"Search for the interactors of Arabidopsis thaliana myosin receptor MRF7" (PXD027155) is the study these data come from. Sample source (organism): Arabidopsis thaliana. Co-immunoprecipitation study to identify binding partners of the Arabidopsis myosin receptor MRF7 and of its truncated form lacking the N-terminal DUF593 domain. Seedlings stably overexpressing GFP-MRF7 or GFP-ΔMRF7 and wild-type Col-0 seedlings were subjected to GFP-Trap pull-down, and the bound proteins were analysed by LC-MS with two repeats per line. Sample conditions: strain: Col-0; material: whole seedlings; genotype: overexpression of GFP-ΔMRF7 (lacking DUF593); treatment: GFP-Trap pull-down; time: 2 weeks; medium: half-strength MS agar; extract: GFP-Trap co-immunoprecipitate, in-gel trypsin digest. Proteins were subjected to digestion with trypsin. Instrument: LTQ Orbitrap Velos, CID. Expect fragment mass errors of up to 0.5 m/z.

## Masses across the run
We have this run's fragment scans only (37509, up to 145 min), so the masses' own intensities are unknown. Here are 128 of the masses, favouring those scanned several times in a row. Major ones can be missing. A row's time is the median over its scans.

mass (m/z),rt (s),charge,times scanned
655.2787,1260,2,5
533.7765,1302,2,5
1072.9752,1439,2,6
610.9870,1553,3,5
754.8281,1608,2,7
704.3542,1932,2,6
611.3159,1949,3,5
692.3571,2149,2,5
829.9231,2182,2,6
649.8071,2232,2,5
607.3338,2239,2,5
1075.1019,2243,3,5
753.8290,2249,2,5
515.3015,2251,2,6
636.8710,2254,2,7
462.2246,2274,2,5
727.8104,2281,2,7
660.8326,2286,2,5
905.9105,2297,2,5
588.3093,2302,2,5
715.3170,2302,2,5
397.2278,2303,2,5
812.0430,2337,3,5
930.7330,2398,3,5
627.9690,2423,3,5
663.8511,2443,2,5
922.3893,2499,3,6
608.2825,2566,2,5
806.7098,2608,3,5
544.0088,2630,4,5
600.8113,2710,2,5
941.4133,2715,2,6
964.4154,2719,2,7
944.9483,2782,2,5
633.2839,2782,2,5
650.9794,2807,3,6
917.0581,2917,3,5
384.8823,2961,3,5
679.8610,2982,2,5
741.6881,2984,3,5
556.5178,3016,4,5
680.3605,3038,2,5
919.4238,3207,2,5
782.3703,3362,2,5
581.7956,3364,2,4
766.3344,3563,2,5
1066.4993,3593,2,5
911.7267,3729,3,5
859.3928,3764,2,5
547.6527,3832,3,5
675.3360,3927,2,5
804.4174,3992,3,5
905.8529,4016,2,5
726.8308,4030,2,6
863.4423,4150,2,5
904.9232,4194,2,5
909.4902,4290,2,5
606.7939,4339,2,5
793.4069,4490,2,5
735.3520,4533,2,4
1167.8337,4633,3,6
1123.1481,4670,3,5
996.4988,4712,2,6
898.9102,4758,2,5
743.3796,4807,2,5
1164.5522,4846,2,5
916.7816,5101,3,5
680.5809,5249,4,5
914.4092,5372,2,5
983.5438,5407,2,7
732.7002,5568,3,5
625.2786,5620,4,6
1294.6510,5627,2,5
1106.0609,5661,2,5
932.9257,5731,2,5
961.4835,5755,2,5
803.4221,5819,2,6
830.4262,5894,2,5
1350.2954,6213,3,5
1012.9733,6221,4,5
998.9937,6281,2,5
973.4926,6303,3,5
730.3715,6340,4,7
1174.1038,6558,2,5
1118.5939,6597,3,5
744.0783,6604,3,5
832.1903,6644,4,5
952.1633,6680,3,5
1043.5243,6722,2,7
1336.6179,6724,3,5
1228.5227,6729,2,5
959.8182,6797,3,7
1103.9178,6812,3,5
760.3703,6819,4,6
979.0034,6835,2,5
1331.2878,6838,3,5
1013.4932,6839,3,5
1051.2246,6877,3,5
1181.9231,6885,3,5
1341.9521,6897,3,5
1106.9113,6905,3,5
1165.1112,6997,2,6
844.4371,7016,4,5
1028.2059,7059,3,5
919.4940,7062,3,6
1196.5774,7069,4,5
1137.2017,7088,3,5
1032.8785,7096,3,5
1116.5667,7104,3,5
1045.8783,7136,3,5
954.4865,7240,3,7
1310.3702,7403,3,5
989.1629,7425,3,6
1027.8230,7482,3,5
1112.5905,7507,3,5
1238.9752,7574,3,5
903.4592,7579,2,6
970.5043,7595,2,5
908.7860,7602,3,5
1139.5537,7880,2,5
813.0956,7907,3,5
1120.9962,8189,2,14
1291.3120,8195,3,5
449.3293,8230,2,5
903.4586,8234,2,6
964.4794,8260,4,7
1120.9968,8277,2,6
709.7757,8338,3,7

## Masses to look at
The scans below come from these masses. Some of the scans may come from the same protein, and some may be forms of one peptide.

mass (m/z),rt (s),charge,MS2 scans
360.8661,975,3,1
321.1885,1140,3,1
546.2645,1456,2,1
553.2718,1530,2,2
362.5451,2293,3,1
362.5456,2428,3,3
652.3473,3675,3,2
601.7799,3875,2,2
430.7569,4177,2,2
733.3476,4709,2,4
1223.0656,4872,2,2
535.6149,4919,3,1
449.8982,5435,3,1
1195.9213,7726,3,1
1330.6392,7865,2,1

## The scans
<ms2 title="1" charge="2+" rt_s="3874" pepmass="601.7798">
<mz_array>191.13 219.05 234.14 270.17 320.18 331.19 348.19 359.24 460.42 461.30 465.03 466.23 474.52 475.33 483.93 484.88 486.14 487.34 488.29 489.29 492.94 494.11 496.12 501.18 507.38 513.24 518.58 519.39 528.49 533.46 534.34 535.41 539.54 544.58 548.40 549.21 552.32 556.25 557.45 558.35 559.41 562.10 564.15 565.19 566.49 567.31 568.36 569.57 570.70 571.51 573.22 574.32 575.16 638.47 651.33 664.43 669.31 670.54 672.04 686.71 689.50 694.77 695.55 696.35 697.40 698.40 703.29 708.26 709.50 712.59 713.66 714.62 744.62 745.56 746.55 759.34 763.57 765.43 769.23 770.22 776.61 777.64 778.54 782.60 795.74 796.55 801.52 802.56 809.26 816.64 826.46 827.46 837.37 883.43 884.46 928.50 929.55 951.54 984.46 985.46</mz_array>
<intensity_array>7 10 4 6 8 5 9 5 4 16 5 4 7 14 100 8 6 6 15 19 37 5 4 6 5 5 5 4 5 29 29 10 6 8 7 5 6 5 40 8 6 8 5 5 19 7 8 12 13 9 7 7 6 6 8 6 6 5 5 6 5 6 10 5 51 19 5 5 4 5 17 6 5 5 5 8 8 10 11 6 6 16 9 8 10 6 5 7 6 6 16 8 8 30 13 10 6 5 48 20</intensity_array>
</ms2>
Peptide matches: {"AFTGEYWNSK": "99%"}
Source protein: Peptide methionine sulfoxide reductase B1, chloroplastic (MSRB1, Q9C8M2)
Peak assignments: 191.13 is a2, 219.05 is b2, 234.14 is y2, 320.18 is b3, 331.19 is y3-NH3, 348.19 is y3, 359.24 is b4-H2O, 483.93 is y8-H2O^2, 488.29 is b5-H2O, 492.94 is y8^2, 534.34 is y4, 535.41 is y4 isotope, 557.45 is y9-H2O^2, 566.49 is y9^2, 651.33 is b6-H2O, 669.31 is b6, 697.40 is y5, 698.40 is y5 isotope, 826.46 is y6, 837.37 is b7-H2O, 883.43 is y7, 884.46 is y7 isotope, 951.54 is b8-H2O, 984.46 is y8, 985.46 is y8 isotope

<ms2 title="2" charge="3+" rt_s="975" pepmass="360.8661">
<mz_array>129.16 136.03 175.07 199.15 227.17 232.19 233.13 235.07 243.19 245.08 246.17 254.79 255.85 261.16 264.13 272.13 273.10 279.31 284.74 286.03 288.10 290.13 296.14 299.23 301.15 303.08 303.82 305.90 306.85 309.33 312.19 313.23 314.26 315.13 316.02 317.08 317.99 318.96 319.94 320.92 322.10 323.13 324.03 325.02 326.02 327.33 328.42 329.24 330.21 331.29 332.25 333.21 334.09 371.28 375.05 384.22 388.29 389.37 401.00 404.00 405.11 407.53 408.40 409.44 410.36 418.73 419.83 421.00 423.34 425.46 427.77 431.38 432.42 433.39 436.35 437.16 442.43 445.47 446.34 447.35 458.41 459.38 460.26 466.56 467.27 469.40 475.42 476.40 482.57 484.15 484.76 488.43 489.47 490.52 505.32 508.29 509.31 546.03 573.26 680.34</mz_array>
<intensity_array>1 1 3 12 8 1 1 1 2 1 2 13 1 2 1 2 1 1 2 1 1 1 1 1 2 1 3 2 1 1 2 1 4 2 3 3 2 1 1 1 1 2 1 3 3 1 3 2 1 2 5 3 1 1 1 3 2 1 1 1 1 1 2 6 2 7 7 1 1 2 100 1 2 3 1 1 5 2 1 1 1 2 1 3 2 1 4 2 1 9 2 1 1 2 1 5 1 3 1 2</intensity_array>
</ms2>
Peptide matches: {"IISSGDPVHR": "99%"}
Source protein: Homoserine dehydrogenase (At5g21060, F4K6Y9)
Peak assignments: 175.07 is y1, 199.15 is a2, 227.17 is b2, 254.79 is y4^2, 314.26 is b3, 427.77 is y8^2, 484.15 is y9^2, 508.29 is y4, 509.31 is y4 isotope

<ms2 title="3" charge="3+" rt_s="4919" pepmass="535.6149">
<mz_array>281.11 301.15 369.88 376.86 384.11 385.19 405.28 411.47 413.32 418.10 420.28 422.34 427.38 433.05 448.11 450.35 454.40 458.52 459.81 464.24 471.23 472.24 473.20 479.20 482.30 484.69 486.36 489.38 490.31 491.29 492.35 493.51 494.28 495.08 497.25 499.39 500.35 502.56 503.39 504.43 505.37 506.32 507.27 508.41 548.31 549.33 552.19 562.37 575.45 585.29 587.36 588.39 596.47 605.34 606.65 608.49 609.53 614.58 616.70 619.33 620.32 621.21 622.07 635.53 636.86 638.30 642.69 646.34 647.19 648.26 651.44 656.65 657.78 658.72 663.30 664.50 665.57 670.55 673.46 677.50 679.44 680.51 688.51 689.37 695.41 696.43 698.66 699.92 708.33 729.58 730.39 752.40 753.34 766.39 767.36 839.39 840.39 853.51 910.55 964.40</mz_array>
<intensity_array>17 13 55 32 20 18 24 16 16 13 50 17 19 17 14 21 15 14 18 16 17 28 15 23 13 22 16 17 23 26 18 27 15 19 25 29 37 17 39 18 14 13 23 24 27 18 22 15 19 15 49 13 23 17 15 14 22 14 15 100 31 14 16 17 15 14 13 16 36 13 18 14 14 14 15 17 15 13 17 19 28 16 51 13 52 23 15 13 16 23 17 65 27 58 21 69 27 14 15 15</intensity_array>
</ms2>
Peptide matches: {"TRITFFSGFYHTK": "99%"}
Source protein: F17A17.37 protein (ATHA2-1, Q9SFB1)
Peak assignments: 376.86 is y6^2, 385.19 is y3, 420.28 is y7^2, 427.38 is b7^2, 472.24 is b4, 548.31 is y4, 619.33 is b5, 620.32 is b5 isotope, 679.44 is b11^2, 695.41 is y5, 696.43 is y5 isotope, 752.40 is y6 or y12^2, 766.39 is b6, 767.36 is b6 isotope, 839.39 is y7, 840.39 is y7 isotope, 853.51 is b7, 910.55 is b8

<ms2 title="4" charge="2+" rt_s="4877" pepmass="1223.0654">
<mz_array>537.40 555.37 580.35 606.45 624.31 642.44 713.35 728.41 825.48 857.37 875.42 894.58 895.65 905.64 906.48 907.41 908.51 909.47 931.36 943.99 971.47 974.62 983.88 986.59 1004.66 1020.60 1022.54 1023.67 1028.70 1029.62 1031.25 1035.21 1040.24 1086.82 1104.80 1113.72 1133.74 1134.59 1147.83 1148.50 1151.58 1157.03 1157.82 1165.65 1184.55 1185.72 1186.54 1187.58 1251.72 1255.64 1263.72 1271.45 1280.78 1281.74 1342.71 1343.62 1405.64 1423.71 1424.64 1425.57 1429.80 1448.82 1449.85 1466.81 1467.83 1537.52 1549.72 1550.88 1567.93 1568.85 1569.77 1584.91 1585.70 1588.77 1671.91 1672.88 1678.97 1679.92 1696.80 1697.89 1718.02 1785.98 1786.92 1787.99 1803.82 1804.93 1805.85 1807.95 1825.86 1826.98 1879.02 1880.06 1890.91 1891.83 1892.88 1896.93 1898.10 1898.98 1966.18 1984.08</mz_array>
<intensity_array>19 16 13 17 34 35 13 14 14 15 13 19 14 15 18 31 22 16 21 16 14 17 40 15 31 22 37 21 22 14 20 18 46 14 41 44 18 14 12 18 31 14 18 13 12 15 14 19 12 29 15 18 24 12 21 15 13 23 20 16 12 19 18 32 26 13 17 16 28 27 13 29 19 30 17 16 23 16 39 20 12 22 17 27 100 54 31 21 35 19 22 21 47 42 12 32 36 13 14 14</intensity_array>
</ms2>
Peptide matches: {"EKPTVSPPSVEEGETEEASLESN": "99%"}
Source protein: RNA-binding protein CP33, chloroplastic (CP33, Q39061)
Peak assignments: 537.40 is b5-H2O, 555.37 is b5, 624.31 is b6-H2O, 642.44 is b6, 905.64 is b9-H2O, 906.48 is b9-NH3, 1004.66 is b10-H2O, 1022.54 is b10, 1023.67 is b10 isotope, 1113.72 is b21^2, 1133.74 is b11-H2O, 1151.58 is b11, 1165.65 is y11, 1263.72 is b12-NH3, 1280.78 is b12, 1281.74 is b12 isotope, 1405.64 is y13-H2O, 1423.71 is y13, 1424.64 is y13 isotope, 1448.82 is b14-H2O, 1449.85 is b14-H2O isotope, 1466.81 is b14, 1467.83 is b14 isotope, 1549.72 is b15-H2O, 1550.88 is b15-H2O isotope, 1567.93 is b15, 1568.85 is b15 isotope, 1678.97 is b16-H2O, 1679.92 is b16-H2O isotope, 1696.80 is b16, 1697.89 is b16 isotope, 1803.82 is y17, 1804.93 is y17 isotope, 1807.95 is b17-H2O, 1825.86 is b17, 1826.98 is b17 isotope, 1879.02 is b18-H2O, 1880.06 is b18-H2O isotope, 1890.91 is y18, 1891.83 is y18 isotope, 1896.93 is b18, 1898.10 is b18 isotope, 1984.08 is b19

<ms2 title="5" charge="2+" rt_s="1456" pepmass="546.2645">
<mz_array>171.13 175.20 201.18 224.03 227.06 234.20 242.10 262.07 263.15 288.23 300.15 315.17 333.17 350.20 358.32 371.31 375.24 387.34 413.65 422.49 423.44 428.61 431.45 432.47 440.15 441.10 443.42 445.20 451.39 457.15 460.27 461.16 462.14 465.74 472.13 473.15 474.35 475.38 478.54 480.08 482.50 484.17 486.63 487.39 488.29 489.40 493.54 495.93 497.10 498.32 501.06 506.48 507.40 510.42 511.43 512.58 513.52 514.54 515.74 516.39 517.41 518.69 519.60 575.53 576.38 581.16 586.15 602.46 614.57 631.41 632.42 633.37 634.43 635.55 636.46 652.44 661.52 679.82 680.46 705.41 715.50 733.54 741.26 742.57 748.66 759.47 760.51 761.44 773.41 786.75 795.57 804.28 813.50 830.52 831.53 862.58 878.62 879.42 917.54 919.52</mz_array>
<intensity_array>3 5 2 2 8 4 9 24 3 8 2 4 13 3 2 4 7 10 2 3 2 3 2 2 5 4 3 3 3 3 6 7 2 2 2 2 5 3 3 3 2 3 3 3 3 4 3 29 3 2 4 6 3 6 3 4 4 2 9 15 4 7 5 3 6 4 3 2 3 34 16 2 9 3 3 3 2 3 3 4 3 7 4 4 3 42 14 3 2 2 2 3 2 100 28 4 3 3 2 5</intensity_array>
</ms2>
Peptide matches: {"TC[Carbamidomethyl]AQDEVLR": "99%"}
Source protein: F17A17.37 protein (ATHA2-1, Q9SFB1)
Peak assignments: 175.20 is y1, 234.20 is a2, 262.07 is b2, 288.23 is y2, 315.17 is b3-H2O, 333.17 is b3, 387.34 is y3, 461.16 is b4, 462.14 is b4 isotope, 495.93 is y8^2, 516.39 is y4, 517.41 is y4 isotope, 631.41 is y5, 632.42 is y5 isotope, 705.41 is b6, 759.47 is y6, 760.51 is y6 isotope, 804.28 is b7, 813.50 is y7-NH3, 830.52 is y7, 831.53 is y7 isotope, 917.54 is b8

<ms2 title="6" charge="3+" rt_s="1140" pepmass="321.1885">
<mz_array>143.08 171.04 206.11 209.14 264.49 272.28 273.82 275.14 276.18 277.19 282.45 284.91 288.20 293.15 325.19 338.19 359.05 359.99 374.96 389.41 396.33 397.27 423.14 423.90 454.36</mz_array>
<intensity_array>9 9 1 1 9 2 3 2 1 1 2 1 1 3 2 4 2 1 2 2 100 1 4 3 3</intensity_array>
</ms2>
Peptide matches: none found

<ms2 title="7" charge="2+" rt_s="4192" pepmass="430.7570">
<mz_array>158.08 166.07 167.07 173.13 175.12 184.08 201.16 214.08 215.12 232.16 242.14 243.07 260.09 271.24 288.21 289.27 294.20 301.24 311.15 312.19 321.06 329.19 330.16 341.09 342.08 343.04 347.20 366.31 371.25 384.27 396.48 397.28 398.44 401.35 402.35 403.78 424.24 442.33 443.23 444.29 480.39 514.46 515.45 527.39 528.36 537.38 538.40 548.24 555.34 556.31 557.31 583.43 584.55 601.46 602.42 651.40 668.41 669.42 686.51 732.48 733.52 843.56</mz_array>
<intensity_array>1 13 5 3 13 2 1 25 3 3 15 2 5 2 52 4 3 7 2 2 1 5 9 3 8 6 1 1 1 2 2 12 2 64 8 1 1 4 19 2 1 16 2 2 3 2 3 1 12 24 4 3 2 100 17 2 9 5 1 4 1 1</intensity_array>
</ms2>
Peptide matches: {"QMSLLLR": "95%"}
Source protein: ATP synthase subunit alpha, chloroplastic (atpA, P56757)
Peak assignments: 175.12 is y1, 232.16 is a2, 242.14 is b2-H2O, 260.09 is b2, 288.21 is y2, 301.24 is y5^2, 329.19 is b3-H2O, 330.16 is b3-NH3, 384.27 is y3-NH3, 401.35 is y3, 402.35 is y3 isotope, 442.33 is b4-H2O, 443.23 is b4-NH3, 444.29 is b4-NH3 isotope, 514.46 is y4, 515.45 is y4 isotope, 555.34 is b5-H2O, 556.31 is b5-NH3, 557.31 is b5-NH3 isotope, 583.43 is y5-H2O, 601.46 is y5, 602.42 is y5 isotope, 668.41 is b6-H2O, 732.48 is y6, 733.52 is y6 isotope

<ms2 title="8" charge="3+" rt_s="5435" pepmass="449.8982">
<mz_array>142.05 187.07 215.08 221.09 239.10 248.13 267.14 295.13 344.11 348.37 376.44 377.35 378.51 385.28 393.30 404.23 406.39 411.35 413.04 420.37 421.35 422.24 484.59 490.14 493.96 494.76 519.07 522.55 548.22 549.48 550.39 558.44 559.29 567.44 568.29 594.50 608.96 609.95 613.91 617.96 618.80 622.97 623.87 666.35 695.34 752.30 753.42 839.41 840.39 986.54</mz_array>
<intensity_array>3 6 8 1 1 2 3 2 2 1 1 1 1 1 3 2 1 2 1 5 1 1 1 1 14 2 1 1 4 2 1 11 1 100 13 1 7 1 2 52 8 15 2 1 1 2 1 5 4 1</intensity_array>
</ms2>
Against scan 3, the neutral mass is about 257.15 Da lighter. Shared peaks include that scan's y4, y7 and y7^2. Moved by the same mass: that scan's b4 to 215.08 (b2 here).
Peptide matches: {"ITFFSGFYHTK": "99%"}
Source protein: F17A17.37 protein (ATHA2-1, Q9SFB1)
Peak assignments: 187.07 is a2, 215.08 is b2, 344.11 is b3-H2O, 420.37 is y7^2, 493.96 is y8^2, 548.22 is y4, 558.44 is y9-H2O^2, 567.44 is y9^2, 608.96 is y10-H2O^2, 617.96 is y10^2, 752.30 is y6, 753.42 is y6 isotope, 839.41 is y7

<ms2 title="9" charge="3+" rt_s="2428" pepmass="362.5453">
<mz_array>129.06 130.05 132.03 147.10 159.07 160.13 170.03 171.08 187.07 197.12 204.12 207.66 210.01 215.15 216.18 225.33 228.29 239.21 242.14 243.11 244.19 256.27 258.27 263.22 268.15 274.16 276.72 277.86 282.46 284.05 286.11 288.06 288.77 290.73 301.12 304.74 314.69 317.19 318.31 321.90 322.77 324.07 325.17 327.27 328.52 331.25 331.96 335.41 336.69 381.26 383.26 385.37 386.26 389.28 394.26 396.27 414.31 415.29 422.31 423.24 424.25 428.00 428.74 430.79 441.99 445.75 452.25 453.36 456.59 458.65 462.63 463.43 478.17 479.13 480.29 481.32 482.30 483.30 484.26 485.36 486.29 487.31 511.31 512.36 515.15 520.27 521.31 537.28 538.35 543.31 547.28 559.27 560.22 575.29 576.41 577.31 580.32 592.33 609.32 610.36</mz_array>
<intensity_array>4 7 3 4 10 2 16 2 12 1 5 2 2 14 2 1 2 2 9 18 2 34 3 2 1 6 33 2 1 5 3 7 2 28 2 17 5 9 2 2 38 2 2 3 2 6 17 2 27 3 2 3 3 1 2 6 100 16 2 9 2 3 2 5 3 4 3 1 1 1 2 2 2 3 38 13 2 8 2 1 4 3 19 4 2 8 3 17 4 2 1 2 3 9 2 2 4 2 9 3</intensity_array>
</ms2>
Peptide matches: {"QERARLQGK": "98%"}
Source protein: Histone acetyltransferase HAC4 (HAC4, Q9LG11) (or a close relative)
Peak assignments: 147.10 is y1, 187.07 is y2-NH3, 204.12 is y2, 243.11 is b4^2, 331.96 is y3, 336.69 is y6^2, 414.31 is b3, 415.29 is b3 isotope

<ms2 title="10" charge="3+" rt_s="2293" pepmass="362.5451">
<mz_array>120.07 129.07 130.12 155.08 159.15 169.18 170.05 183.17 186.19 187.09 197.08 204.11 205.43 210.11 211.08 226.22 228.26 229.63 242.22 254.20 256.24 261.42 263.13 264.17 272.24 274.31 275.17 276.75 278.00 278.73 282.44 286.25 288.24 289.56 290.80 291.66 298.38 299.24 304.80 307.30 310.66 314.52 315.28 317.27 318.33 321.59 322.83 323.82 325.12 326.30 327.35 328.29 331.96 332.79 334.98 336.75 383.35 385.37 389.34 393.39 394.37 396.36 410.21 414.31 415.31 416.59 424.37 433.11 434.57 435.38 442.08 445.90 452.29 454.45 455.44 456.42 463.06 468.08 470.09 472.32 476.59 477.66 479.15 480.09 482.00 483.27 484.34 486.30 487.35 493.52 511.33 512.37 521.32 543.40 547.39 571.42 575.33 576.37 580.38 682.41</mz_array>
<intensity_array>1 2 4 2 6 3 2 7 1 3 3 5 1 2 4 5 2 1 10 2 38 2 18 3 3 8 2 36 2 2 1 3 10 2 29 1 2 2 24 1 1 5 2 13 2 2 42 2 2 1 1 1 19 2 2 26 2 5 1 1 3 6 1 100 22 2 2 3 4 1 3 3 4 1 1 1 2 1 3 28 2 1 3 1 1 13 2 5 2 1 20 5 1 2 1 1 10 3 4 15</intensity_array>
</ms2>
Same precursor as scan 9, but 2 min earlier. Shared peaks include that scan's b3, y2, y3 and y6^2.
Peptide matches: {"QERARLQGK": "95%"}
Source protein: Histone acetyltransferase HAC4 (HAC4, Q9LG11) (or a close relative)
Peak assignments: 204.11 is y2, 276.75 is y7^3, 331.96 is y3, 336.75 is y6^2, 414.31 is b3, 415.31 is b3 isotope

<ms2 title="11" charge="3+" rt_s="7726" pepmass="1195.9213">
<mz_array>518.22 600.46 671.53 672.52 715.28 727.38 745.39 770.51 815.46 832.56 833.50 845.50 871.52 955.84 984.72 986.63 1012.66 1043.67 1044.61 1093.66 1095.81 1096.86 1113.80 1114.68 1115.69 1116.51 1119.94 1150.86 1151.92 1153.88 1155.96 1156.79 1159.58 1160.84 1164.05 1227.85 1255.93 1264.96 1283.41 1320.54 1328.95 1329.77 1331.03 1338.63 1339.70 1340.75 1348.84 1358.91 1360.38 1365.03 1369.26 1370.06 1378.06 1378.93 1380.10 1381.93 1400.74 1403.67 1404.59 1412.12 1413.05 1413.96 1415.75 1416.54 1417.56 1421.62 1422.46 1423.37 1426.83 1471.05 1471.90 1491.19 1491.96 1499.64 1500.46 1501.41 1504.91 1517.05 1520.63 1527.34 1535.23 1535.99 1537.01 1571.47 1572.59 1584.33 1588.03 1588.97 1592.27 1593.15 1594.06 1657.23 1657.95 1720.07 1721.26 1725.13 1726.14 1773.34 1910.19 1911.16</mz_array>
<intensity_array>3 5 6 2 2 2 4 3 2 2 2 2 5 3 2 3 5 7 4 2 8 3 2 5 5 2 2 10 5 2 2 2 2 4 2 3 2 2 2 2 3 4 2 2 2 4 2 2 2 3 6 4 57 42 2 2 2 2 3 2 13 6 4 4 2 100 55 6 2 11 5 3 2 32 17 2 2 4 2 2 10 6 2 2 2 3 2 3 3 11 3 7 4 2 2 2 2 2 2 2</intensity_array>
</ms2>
Peptide matches: {"C[Carbamidomethyl]LEDAGVSPEEVNYINAHATSTLAGDLAEINAIK": "99%"}
Source protein: 3-oxoacyl-[acyl-carrier-protein] synthase I, chloroplastic (KAS1, P52410)
Peak assignments: 518.22 is b4, 745.39 is b7, 871.52 is y8, 986.63 is y9, 1043.67 is y10, 1044.61 is y10 isotope, 1114.68 is y11, 1150.86 is y22^2, 1378.06 is y26^2, 1413.05 is y27-NH3^2, 1415.75 is y14, 1421.62 is y27^2, 1471.05 is y28^2, 1499.64 is y29^2, 1535.23 is y30^2, 1571.47 is b30^2, 1592.27 is y31^2, 1910.19 is y19, 1911.16 is y19 isotope

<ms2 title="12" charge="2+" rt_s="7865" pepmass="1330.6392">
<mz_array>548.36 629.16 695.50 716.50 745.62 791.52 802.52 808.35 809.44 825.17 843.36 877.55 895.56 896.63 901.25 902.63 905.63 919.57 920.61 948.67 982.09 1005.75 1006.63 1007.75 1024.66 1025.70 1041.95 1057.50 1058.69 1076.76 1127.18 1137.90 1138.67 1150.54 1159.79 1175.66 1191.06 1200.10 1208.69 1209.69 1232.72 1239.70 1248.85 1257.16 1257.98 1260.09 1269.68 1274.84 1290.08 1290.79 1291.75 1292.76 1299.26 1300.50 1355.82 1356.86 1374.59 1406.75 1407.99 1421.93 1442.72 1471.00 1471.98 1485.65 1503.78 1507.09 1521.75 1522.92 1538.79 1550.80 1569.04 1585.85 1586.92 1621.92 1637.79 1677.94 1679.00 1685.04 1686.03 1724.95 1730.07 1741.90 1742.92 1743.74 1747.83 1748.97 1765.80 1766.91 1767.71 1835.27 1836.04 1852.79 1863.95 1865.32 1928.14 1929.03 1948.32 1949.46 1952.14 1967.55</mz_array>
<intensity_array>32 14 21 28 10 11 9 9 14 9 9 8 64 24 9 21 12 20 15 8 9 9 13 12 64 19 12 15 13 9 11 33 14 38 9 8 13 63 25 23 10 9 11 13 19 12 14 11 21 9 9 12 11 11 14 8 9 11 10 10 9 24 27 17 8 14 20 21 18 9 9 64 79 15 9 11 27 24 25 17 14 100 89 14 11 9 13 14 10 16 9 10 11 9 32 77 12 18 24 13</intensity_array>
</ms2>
Peptide matches: {"VYVGNLSWGVDDM[Oxidation]ALESLFSEQGK": "99%"}
Source protein: RNA-binding protein CP29B, chloroplastic (CP29B, Q9ZUU4)
Peak assignments: 548.36 is y5, 695.50 is y6, 716.50 is b7-NH3, 791.52 is y7-NH3, 877.55 is y8-H2O, 895.56 is y8, 896.63 is y8 isotope, 902.63 is b8-NH3, 919.57 is b8, 920.61 is b8 isotope, 948.67 is a9, 1006.63 is y9-H2O, 1024.66 is y9, 1025.70 is y9 isotope, 1137.90 is y10, 1208.69 is y11, 1209.69 is y11 isotope, 1355.82 is y12, 1356.86 is y12 isotope, 1471.00 is y13, 1471.98 is y13 isotope, 1585.85 is y14, 1586.92 is y14 isotope, 1685.04 is y15, 1686.03 is y15 isotope, 1724.95 is y16-NH3, 1741.90 is y16, 1742.92 is y16 isotope, 1765.80 is b16, 1766.91 is b16 isotope, 1928.14 is y17

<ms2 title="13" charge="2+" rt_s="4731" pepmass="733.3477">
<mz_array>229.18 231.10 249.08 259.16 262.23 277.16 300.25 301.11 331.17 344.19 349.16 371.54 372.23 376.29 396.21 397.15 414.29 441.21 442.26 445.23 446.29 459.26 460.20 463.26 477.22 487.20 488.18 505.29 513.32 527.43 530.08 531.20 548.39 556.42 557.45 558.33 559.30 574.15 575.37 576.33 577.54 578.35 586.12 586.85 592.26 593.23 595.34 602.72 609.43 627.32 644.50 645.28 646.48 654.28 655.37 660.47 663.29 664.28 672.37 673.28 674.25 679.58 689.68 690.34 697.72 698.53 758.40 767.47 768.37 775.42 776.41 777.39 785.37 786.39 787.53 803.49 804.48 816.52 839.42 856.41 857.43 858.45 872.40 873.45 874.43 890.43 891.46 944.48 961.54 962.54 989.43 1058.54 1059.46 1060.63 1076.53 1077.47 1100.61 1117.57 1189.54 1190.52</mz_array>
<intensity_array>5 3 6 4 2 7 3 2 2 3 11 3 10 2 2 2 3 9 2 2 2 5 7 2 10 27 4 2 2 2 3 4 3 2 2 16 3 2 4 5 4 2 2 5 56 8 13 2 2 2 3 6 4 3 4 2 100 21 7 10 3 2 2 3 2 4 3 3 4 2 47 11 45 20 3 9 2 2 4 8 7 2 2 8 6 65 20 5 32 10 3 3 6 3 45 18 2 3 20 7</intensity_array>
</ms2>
Peptide matches: {"EFNDALEALDSNK": "90%"}
Source protein: Afadin (TRM19, A0A1I9LP47)
Peak assignments: 249.08 is a2, 259.16 is b2-H2O, 277.16 is b2, 331.17 is y3-NH3, 463.26 is y4, 558.33 is y5-H2O, 576.33 is y5, 595.34 is y11^2, 672.37 is b6-H2O, 673.28 is b6-NH3, 674.25 is b6-NH3 isotope, 690.34 is b6, 758.40 is y7-H2O, 776.41 is y7, 777.39 is y7 isotope, 873.45 is b8-NH3, 890.43 is b8, 891.46 is b8 isotope, 1058.54 is y10-NH3, 1189.54 is y11, 1190.52 is y11 isotope

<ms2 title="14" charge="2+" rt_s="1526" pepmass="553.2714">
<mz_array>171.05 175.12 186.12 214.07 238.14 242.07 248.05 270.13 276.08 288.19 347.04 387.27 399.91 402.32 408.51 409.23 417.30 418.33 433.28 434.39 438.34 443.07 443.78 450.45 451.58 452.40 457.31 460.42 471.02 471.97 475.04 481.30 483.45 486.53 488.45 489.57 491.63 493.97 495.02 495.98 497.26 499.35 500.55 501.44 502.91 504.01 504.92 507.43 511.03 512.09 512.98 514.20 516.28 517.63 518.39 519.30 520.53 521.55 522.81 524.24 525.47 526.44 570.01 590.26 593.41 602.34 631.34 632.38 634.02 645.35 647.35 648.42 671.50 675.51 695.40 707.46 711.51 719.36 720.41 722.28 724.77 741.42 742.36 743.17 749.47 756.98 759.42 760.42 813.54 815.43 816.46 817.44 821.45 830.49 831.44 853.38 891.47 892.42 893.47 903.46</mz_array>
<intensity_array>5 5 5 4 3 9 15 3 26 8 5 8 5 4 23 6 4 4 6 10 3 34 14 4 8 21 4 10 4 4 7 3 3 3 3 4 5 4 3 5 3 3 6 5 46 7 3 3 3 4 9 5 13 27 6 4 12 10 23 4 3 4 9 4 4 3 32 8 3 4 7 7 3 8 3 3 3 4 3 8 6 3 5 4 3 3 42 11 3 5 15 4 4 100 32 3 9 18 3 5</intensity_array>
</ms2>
Compared with scan 5, the neutral mass is about 14.01 Da heavier. Recurring here: scan 5's y1, y2, y3, y4, y5, y6 and y7. Moved by the same mass, divided by the ion's charge: that scan's b2 to 276.08, b3 to 347.04, b6 to 719.36, y8^2 to 502.91.
Peptide matches: {"TC[Propionamide]AQDEVLR": "90%"}
Source protein: F17A17.37 protein (ATHA2-1, Q9SFB1)
Peak assignments: 175.12 is y1, 248.05 is a2, 276.08 is b2, 288.19 is y2, 347.04 is b3, 387.27 is y3, 502.91 is y8^2, 516.28 is y4, 590.26 is b5, 631.34 is y5, 632.38 is y5 isotope, 719.36 is b6, 741.42 is y6-H2O, 742.36 is y6-NH3, 759.42 is y6, 760.42 is y6 isotope, 830.49 is y7, 831.44 is y7 isotope

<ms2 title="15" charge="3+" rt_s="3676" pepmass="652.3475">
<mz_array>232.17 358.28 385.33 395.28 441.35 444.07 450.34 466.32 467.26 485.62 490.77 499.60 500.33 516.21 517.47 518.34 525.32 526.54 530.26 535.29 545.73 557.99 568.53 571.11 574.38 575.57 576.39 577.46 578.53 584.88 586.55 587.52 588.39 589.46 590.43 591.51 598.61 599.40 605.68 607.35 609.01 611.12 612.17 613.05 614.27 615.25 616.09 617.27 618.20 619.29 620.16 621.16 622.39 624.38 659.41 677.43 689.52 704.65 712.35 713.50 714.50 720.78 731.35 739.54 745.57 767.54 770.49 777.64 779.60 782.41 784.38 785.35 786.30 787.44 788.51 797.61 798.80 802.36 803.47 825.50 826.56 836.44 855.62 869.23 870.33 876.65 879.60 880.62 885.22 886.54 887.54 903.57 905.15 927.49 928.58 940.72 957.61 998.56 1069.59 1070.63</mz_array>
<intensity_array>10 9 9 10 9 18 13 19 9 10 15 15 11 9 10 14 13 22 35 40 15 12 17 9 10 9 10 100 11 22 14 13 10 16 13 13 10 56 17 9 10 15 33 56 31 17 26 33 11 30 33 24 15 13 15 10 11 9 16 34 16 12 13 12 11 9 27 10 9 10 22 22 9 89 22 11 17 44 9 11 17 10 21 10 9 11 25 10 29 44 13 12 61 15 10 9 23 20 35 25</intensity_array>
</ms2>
Peptide matches: {"SVSQNSQAPVAVQENGLVK": "99%"}
Source protein: Malate dehydrogenase [NADP], chloroplastic (At5g58330, Q8H1E2)
Peak assignments: 450.34 is b9^2, 516.21 is b5, 530.26 is y5, 535.29 is b11^2, 577.46 is y11^2, 584.88 is b12^2, 613.05 is y12^2, 659.41 is y6, 713.50 is b14^2, 731.35 is b7, 770.49 is b15^2 or y7-NH3, 777.64 is y15^2, 784.38 is b8-H2O, 787.44 is y7, 788.51 is y7 isotope, 802.36 is b8, 803.47 is b8 isotope, 855.62 is b17^2, 885.22 is y17^2, 886.54 is y8, 887.54 is y8 isotope, 905.15 is b18^2, 957.61 is y9, 998.56 is b10, 1069.59 is b11, 1070.63 is b11 isotope

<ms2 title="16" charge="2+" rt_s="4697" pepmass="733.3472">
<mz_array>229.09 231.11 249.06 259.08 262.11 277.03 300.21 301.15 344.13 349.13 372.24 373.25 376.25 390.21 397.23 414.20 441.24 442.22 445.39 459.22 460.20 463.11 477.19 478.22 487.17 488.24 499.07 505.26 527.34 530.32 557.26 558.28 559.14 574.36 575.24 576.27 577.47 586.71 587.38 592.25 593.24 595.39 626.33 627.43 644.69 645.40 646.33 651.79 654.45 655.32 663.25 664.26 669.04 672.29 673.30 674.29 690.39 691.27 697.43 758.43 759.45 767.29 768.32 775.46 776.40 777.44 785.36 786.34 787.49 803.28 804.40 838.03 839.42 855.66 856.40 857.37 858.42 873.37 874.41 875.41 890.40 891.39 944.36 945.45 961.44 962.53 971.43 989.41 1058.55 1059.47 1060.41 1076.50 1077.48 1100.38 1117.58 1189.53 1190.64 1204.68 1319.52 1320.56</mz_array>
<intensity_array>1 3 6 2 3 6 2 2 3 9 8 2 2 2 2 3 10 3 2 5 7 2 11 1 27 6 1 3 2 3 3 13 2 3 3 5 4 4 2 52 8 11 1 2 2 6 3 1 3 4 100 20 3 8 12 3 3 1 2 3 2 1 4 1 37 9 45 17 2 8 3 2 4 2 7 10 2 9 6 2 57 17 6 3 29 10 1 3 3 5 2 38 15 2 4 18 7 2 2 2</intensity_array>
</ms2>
Same precursor as scan 13. Shared peaks include that scan's b2, b6, b8, y5, y7, y11 and y11^2.
Peptide matches: {"EFNDALEALDSNK": "99%"}
Source protein: Afadin (TRM19, A0A1I9LP47)
Peak assignments: 249.06 is a2, 259.08 is b2-H2O, 277.03 is b2, 558.28 is y5-H2O, 576.27 is y5, 595.39 is y11^2, 669.04 is y12^2, 672.29 is b6-H2O, 673.30 is b6-NH3, 674.29 is b6-NH3 isotope, 690.39 is b6, 691.27 is b6 isotope, 758.43 is y7-H2O, 776.40 is y7, 777.44 is y7 isotope, 873.37 is b8-NH3, 874.41 is b8-NH3 isotope, 890.40 is b8, 891.39 is b8 isotope, 1058.55 is y10-NH3, 1189.53 is y11, 1190.64 is y11 isotope

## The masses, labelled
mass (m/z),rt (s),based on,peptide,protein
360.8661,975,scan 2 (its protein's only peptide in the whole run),IISSGDPVHR,Homoserine dehydrogenase (F4K6Y9) (rests on one peptide)
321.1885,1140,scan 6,no label,-
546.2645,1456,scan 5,TC[Carbamidomethyl]AQDEVLR,ATHA2-1
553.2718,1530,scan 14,TC[Propionamide]AQDEVLR,ATHA2-1
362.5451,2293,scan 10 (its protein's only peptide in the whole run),QERARLQGK,HAC4 (or a close relative) (rests on one peptide)
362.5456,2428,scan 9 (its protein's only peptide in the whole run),QERARLQGK,HAC4 (or a close relative) (rests on one peptide)
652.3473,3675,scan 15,SVSQNSQAPVAVQENGLVK,At5g58330
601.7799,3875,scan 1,AFTGEYWNSK,MSRB1
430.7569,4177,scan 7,QMSLLLR,atpA
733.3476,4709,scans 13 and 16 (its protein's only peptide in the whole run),EFNDALEALDSNK,TRM19 (rests on one peptide)
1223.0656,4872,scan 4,EKPTVSPPSVEEGETEEASLESN,CP33
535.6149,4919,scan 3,TRITFFSGFYHTK,ATHA2-1
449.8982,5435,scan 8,ITFFSGFYHTK,ATHA2-1
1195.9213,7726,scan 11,C[Carbamidomethyl]LEDAGVSPEEVNYINAHATSTLAGDLAEINAIK,KAS1
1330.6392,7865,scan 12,VYVGNLSWGVDDM[Oxidation]ALESLFSEQGK,CP29B

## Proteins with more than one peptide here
- Scans 3, 5, 8 and 14: 3 peptides of F17A17.37 protein (ATHA2-1, Q9SFB1). These scans cover residues 115-123 and 332-344 of its 365 residues.